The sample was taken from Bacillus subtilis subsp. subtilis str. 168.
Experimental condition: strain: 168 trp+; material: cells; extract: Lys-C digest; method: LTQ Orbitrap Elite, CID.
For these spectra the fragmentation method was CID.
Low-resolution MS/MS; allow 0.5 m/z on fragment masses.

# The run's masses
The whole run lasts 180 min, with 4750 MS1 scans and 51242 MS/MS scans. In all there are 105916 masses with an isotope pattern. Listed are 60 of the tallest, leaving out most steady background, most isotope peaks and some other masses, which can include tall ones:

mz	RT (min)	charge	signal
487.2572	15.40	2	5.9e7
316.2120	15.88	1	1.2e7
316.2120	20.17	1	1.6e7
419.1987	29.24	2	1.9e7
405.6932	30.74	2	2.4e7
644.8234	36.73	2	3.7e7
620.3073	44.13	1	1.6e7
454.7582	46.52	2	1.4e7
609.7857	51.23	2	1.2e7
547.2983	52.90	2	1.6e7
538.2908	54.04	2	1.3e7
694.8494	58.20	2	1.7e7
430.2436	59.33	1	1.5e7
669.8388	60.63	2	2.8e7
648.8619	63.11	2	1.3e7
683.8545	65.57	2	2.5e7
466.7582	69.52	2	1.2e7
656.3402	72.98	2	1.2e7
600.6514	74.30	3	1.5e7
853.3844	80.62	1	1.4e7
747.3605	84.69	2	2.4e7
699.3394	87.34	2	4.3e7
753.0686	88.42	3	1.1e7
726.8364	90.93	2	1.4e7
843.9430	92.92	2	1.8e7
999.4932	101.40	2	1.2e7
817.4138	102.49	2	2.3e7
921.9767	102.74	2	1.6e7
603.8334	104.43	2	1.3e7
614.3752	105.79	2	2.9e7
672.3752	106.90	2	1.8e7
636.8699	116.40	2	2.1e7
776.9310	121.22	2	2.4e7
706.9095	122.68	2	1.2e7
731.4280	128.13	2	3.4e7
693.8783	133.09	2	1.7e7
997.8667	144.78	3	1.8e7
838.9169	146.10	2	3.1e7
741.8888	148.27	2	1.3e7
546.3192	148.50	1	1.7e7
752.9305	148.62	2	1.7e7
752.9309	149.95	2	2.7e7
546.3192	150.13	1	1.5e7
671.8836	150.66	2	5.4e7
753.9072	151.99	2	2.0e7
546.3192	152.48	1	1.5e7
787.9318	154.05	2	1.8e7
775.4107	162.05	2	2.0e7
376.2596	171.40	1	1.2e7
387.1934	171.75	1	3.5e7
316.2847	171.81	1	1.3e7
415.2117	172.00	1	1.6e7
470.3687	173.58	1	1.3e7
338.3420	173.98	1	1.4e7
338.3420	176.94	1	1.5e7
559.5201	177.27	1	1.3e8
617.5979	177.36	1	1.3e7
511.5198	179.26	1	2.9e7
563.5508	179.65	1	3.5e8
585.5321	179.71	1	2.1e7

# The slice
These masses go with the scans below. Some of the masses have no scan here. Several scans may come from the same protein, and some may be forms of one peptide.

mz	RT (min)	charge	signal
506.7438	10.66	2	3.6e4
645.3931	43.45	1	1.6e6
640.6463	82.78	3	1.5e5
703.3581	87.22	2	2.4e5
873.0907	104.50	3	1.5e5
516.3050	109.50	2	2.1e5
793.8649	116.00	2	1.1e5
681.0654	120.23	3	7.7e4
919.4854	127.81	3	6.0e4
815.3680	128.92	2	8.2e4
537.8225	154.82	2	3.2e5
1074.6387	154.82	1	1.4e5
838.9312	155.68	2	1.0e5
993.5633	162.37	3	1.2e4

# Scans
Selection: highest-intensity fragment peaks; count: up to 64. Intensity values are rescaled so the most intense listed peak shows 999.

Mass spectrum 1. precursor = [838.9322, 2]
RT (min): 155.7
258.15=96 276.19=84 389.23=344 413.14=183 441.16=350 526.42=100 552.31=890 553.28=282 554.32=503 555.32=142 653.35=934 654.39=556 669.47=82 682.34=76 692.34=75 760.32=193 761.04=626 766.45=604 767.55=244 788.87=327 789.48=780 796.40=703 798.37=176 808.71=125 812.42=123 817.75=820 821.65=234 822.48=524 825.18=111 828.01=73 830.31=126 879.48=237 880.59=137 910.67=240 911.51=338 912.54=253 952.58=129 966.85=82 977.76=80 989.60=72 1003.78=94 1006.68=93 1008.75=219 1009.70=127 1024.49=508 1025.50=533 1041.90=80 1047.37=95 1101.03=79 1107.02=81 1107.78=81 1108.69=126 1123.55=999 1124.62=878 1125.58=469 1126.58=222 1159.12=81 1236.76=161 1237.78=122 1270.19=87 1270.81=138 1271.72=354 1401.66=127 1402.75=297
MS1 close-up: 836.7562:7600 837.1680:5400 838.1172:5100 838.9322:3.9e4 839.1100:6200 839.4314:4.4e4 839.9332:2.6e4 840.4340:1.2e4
ID: (+43.01)-GGPWLDELITYIEK
Certainty: very likely
Assigned peaks: 258.15 is y2-H2O, 276.19 is y2, 389.23 is y3, 413.14 is a4, 441.16 is b4, 552.31 is y4, 553.28 is y4 M+1, 554.32 is b5, 555.32 is b5 M+1, 653.35 is y5, 760.32 is y12^2, 766.45 is y6, 767.55 is y6 M+1, 788.87 is y13^2, 798.37 is b7, 879.48 is y7, 880.59 is y7 M+1, 911.51 is b8, 912.54 is b8 M+1, 1024.49 is b9, 1123.55 is y9, 1124.62 is y9 M+1, 1236.76 is y10, 1237.78 is y10 M+1, 1401.66 is b12

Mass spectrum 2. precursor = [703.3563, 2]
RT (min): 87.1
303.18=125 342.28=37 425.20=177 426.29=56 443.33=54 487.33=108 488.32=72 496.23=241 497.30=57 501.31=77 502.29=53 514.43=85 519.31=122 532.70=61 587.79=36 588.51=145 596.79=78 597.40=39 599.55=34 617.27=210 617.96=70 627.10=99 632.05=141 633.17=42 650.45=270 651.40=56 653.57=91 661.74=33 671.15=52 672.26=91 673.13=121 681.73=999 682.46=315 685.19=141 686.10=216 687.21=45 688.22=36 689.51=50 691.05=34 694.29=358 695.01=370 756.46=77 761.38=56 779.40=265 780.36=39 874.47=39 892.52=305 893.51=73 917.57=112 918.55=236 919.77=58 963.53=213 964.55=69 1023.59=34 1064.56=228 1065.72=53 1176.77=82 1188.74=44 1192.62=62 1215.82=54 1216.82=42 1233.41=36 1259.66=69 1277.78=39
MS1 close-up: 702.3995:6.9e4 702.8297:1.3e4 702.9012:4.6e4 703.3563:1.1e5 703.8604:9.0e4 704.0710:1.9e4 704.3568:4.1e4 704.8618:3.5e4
ID: (+43.01)-GIQTALEMTDRK
Certainty: very likely
Assigned peaks: 303.18 is y2, 342.28 is b3, 425.20 is b4-H2O, 443.33 is b4, 496.23 is b5-H2O, 501.31 is y4-H2O, 514.43 is b5, 519.31 is y4, 596.79 is y10^2, 650.45 is y5, 651.40 is y5 M+1, 653.57 is y11^2, 694.29 is precursor-H2O^2, 756.46 is b7, 761.38 is y6-H2O, 779.40 is y6, 780.36 is y6 M+1, 874.47 is y7-H2O, 892.52 is y7, 893.51 is y7 M+1, 963.53 is y8, 964.55 is y8 M+1, 1064.56 is y9, 1065.72 is y9 M+1, 1192.62 is y10, 1259.66 is b11

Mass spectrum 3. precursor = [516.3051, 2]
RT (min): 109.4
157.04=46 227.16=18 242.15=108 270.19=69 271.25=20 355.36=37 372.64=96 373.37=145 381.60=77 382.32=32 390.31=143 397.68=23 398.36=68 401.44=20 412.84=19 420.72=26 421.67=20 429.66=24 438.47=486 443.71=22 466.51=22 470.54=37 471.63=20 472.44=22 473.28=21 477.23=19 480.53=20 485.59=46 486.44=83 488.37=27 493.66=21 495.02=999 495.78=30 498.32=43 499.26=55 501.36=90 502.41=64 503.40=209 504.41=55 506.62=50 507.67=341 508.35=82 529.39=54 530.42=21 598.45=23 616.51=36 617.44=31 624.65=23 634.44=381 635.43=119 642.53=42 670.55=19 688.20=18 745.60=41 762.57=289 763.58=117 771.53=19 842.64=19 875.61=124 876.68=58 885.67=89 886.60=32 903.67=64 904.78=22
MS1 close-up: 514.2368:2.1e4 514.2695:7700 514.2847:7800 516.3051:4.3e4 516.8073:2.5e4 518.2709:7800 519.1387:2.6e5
ID: (+43.01)-ILQMLSRK
Certainty: very likely
Assigned peaks: 242.15 is a2, 270.19 is b2, 390.31 is y3, 398.36 is b3, 438.47 is y7^2, 486.44 is y4-NH3, 501.36 is a4, 503.40 is y4, 504.41 is y4 M+1, 507.67 is precursor-H2O^2, 529.39 is b4, 530.42 is b4 M+1, 616.51 is y5-H2O, 634.44 is y5, 635.43 is y5 M+1, 642.53 is b5, 762.57 is y6, 763.58 is y6 M+1, 875.61 is y7, 876.68 is y7 M+1, 885.67 is b7, 886.60 is b7 M+1

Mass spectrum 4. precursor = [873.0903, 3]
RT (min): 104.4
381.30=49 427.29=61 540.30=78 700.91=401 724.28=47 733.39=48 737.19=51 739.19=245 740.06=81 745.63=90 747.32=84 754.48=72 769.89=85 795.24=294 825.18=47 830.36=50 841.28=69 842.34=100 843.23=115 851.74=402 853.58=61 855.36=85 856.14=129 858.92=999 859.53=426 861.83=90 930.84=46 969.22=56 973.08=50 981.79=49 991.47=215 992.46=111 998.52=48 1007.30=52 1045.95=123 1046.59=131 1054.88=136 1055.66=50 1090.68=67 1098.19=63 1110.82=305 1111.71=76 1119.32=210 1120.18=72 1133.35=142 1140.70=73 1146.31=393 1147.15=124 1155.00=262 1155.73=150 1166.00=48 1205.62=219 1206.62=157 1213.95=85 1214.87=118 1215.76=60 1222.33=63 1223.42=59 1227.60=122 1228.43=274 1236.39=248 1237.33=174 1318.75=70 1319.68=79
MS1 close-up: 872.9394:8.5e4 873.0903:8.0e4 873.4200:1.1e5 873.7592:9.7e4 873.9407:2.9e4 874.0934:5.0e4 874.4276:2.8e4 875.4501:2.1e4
ID: (+43.01)-LMDDNYRERLLSVQTTEEAYK
Certainty: likely
Assigned peaks: 381.30 is y3, 700.91 is y17^3, 739.19 is y18^3, 795.24 is b6, 841.28 is y7, 969.22 is y8, 1045.95 is b17-NH3^2 or b17-H2O^2, 1054.88 is b17^2, 1119.32 is b18^2, 1155.00 is b19^2, 1236.39 is b9 or b20^2

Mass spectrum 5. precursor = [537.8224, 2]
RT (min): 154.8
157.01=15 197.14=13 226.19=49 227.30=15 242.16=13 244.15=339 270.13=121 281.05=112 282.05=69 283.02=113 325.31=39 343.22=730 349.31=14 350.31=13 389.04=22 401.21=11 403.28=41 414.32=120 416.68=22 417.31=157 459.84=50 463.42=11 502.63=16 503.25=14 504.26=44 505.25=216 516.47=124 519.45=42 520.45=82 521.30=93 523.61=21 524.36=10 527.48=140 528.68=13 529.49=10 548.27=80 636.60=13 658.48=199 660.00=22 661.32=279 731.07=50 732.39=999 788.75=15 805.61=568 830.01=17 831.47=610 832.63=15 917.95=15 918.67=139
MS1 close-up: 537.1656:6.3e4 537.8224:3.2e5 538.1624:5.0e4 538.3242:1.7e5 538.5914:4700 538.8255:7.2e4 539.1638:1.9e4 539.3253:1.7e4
ID: (+43.01)-LIFMIAVPK
Certainty: very likely
Assigned peaks: 226.19 is y2-H2O, 244.15 is y2, 270.13 is b2, 325.31 is y3-H2O, 343.22 is y3, 403.28 is y7^2, 414.32 is y4, 417.31 is b3, 459.84 is y8^2, 527.48 is y5, 528.68 is y5 M+1, 548.27 is b4, 658.48 is y6, 661.32 is b5, 732.39 is b6, 805.61 is y7, 831.47 is b7, 832.63 is b7 M+1, 918.67 is y8

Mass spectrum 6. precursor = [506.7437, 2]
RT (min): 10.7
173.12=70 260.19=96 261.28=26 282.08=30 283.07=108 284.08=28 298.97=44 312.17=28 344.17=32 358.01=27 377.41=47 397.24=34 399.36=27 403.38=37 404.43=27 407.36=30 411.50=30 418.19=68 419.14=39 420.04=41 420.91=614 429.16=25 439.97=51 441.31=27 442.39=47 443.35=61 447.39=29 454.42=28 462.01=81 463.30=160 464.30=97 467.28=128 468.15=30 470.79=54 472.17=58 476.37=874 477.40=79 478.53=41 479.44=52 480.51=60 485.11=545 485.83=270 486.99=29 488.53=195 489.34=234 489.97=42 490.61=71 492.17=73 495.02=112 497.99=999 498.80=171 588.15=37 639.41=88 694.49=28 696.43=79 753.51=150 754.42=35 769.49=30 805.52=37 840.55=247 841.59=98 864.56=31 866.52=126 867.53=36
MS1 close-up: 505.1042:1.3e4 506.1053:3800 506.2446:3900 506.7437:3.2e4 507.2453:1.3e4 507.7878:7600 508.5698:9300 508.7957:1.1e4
ID: (+43.01)-ESGGNQHLK
Certainty: very likely
Assigned peaks: 173.12 is b1, 260.19 is b2, 420.91 is y8^2, 497.99 is precursor-H2O^2, 639.41 is y5, 696.43 is y6, 753.51 is y7, 754.42 is y7 M+1, 840.55 is y8, 841.59 is y8 M+1, 866.52 is b8, 867.53 is b8 M+1

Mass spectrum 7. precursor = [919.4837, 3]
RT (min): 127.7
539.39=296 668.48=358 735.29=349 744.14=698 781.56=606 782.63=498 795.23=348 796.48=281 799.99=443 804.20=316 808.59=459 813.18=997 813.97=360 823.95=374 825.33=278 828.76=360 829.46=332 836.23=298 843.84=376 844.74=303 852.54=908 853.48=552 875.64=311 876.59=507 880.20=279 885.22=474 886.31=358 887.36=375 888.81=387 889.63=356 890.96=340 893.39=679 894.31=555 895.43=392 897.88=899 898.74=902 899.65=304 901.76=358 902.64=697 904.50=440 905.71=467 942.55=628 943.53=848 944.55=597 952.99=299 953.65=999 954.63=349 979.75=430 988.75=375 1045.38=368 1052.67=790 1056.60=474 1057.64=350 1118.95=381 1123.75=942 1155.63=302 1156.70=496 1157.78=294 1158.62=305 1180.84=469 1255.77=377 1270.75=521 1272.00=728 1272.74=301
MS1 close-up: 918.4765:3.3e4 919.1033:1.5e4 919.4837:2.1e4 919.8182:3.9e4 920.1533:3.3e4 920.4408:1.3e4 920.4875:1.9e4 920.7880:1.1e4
ID: FSASLQRNGLGGLNAFAVTAIEAAYSK
Certainty: very likely
Assigned peaks: 539.39 is y5, 668.48 is y6, 744.14 is b15^2, 781.56 is y7, 852.54 is y8, 853.48 is y8 M+1, 898.74 is y18^2, 902.64 is b18^2, 904.50 is b8, 952.99 is b19^2, 953.65 is y9, 954.63 is y9 M+1, 988.75 is b20^2, 1045.38 is b21^2, 1052.67 is y10, 1123.75 is y11, 1180.84 is b24^2, 1270.75 is y12

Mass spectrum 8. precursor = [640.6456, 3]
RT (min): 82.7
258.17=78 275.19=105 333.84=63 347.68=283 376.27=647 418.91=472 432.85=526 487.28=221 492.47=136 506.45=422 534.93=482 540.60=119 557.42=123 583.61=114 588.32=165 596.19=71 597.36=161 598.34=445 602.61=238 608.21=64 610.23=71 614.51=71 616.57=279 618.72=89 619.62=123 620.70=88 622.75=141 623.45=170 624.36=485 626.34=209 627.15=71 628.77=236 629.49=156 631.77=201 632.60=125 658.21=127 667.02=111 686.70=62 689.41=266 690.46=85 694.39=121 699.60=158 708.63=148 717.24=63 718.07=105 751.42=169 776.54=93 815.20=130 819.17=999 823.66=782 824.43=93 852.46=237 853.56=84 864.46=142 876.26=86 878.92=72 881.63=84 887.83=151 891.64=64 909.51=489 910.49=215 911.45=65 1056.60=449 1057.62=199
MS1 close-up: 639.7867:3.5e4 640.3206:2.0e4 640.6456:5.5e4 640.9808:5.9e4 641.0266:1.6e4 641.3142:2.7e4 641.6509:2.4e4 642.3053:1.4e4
ID: (+43.01)-ERLDHGIFGYTTPDQK
Certainty: likely
Assigned peaks: 258.17 is y2-NH3, 275.19 is y2, 347.68 is b5^2, 376.27 is b6^2, 432.85 is b7^2, 487.28 is y4, 506.45 is b8^2, 534.93 is b9^2, 557.42 is b4, 583.61 is y15^3, 588.32 is y5, 616.57 is b10^2, 667.02 is b11^2, 689.41 is y6, 690.46 is y6 M+1, 694.39 is b5, 708.63 is b12-H2O^2, 751.42 is b6, 823.66 is b14^2, 852.46 is y7, 853.56 is y7 M+1, 864.46 is b7, 909.51 is y8, 910.49 is y8 M+1, 1056.60 is y9, 1057.62 is y9 M+1

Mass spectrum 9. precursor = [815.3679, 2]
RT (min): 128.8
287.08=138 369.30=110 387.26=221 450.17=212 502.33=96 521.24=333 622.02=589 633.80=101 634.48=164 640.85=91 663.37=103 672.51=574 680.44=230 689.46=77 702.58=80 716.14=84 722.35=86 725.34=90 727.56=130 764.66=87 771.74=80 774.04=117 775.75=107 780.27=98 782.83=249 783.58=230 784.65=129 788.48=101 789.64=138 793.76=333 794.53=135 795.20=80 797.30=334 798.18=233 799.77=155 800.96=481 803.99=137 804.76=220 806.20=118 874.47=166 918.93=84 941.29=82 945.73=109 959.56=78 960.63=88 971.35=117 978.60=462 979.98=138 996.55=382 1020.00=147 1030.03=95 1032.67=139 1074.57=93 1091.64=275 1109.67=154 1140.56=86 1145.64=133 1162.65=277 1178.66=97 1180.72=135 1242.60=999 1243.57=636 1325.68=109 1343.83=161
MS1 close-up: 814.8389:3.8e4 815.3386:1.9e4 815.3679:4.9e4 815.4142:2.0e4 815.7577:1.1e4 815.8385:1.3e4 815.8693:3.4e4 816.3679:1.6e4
ID: (+43.01)-DGAYAIDFEDLETK
Certainty: toss-up
Assigned peaks: 287.08 is b3, 450.17 is b4, 521.24 is b5, 634.48 is b6, 672.51 is y11^2, 996.55 is y8, 1091.64 is y9-H2O, 1109.67 is y9, 1140.56 is b10, 1162.65 is y10-H2O, 1180.72 is y10, 1325.68 is y11-H2O, 1343.83 is y11

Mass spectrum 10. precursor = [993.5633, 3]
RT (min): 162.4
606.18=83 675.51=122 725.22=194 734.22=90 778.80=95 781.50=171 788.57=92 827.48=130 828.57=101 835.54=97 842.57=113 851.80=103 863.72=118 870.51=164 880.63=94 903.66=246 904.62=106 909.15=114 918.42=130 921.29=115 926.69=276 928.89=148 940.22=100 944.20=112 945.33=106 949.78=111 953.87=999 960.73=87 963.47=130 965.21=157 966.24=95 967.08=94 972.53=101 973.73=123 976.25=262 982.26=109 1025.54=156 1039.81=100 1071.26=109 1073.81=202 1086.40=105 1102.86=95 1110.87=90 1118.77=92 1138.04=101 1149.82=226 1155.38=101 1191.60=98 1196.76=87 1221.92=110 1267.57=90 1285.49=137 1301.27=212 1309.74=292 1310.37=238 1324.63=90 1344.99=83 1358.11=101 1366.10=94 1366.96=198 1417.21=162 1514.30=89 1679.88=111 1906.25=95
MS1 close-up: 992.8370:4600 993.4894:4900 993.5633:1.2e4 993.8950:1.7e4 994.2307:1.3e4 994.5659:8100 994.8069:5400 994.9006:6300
ID: (+43.01)-C(+57.02)LLAGIRPEIAQTIVNLGIDLSQVITK
Certainty: long shot
Assigned peaks: 675.51 is y6, 725.22 is b13-H2O^2, 734.22 is b13^2, 781.50 is b14-H2O^2, 788.57 is y7, 827.48 is b7, 903.66 is y8, 904.62 is y8 M+1, 953.87 is b17^2, 982.26 is b18^2, 1073.81 is y10, 1309.74 is b24^2, 1417.21 is b26^2, 1906.25 is b17

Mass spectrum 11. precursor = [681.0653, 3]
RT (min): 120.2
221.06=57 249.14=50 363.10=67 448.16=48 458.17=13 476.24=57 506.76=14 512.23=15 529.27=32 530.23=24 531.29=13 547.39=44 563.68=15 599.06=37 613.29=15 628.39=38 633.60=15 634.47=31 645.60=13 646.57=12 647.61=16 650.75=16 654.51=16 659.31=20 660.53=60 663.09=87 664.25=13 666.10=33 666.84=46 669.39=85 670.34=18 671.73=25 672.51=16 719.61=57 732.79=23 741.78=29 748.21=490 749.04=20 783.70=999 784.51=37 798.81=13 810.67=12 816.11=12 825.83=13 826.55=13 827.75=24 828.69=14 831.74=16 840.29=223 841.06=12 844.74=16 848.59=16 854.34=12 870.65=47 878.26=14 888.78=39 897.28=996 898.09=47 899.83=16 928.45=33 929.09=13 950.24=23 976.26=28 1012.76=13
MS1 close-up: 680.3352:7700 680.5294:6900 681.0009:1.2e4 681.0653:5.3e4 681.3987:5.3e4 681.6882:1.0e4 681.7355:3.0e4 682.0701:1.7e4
ID: TFNIAGLQASAIIIPDRLK
Certainty: near certain
Assigned peaks: 221.06 is a2, 249.14 is b2, 363.10 is b3, 476.24 is b4, 547.39 is b5, 599.06 is y11^2, 628.39 is y5, 663.09 is y12^2, 719.61 is y13^2, 748.21 is y14^2, 783.70 is y15^2, 840.29 is y16^2, 897.28 is y17^2

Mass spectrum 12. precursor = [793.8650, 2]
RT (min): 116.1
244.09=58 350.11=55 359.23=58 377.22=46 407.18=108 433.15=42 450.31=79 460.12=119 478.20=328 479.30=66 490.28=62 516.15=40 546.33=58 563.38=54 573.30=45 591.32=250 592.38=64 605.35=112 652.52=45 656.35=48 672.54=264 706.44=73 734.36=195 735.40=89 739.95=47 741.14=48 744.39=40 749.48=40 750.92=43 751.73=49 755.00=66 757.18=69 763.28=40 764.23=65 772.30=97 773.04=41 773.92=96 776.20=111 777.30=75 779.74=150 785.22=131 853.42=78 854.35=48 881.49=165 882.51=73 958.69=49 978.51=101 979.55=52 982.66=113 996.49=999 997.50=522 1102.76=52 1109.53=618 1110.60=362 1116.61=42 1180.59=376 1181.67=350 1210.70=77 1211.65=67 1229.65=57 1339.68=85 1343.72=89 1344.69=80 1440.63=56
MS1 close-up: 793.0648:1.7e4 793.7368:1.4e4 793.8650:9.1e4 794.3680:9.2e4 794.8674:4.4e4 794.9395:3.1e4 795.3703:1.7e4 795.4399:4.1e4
ID: DGAYAIDFEDLETK
Certainty: near certain
Assigned peaks: 244.09 is b3, 359.23 is y3-H2O, 377.22 is y3, 407.18 is b4, 450.31 is a5, 460.12 is b5-H2O, 478.20 is b5, 479.30 is b5 M+1, 490.28 is y4, 546.33 is y9-H2O^2, 563.38 is a6, 573.30 is b6-H2O, 591.32 is b6, 592.38 is b6 M+1, 605.35 is y5, 672.54 is y11^2, 706.44 is b7, 734.36 is y6, 735.40 is y6 M+1, 785.22 is precursor-H2O^2, 853.42 is b8, 854.35 is b8 M+1, 881.49 is y7, 882.51 is y7 M+1, 978.51 is y8-H2O, 996.49 is y8, 997.50 is y8 M+1, 1109.53 is y9, 1110.60 is y9 M+1, 1180.59 is y10, 1181.67 is y10 M+1, 1210.70 is b11, 1211.65 is b11 M+1, 1339.68 is b12, 1343.72 is y11, 1344.69 is y11 M+1, 1440.63 is b13

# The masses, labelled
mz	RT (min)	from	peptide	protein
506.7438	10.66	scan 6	(+43.01)-ESGGNQHLK	manP
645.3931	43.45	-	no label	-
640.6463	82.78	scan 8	(+43.01)-ERLDHGIFGYTTPDQK (uncertain)	patB, if the peptide is right
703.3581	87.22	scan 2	(+43.01)-GIQTALEMTDRK	rsbRA
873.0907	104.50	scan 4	(+43.01)-LMDDNYRERLLSVQTTEEAYK (uncertain)	manP, if the peptide is right
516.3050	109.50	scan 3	(+43.01)-ILQMLSRK	manP
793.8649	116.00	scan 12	DGAYAIDFEDLETK	patB
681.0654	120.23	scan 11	TFNIAGLQASAIIIPDRLK	patB
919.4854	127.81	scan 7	FSASLQRNGLGGLNAFAVTAIEAAYSK	patB
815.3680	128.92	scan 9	(+43.01)-DGAYAIDFEDLETK (only a guess)	patB, if the peptide is right
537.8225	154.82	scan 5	(+43.01)-LIFMIAVPK	manP
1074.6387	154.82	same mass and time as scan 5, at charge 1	(+43.01)-LIFMIAVPK	manP
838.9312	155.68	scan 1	(+43.01)-GGPWLDELITYIEK	patB
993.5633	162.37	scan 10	(+43.01)-C(+57.02)LLAGIRPEIAQTIVNLGIDLSQVITK (only a guess)	rsbRA, if the peptide is right

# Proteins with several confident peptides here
- Scans 1, 7, 11 and 12: 4 peptides of Cystathionine beta-lyase PatB (patB, Q08432). These scans cover residues 142-155, 235-253 and 257-297 of its 387 residues. Scans 8 and 9 may belong here too.
- Scans 3, 5 and 6: 3 peptides of PTS system mannose-specific EIIBCA component (manP, O31645). These scans cover residues 598-623 of its 650 residues. Scan 4 may belong here too.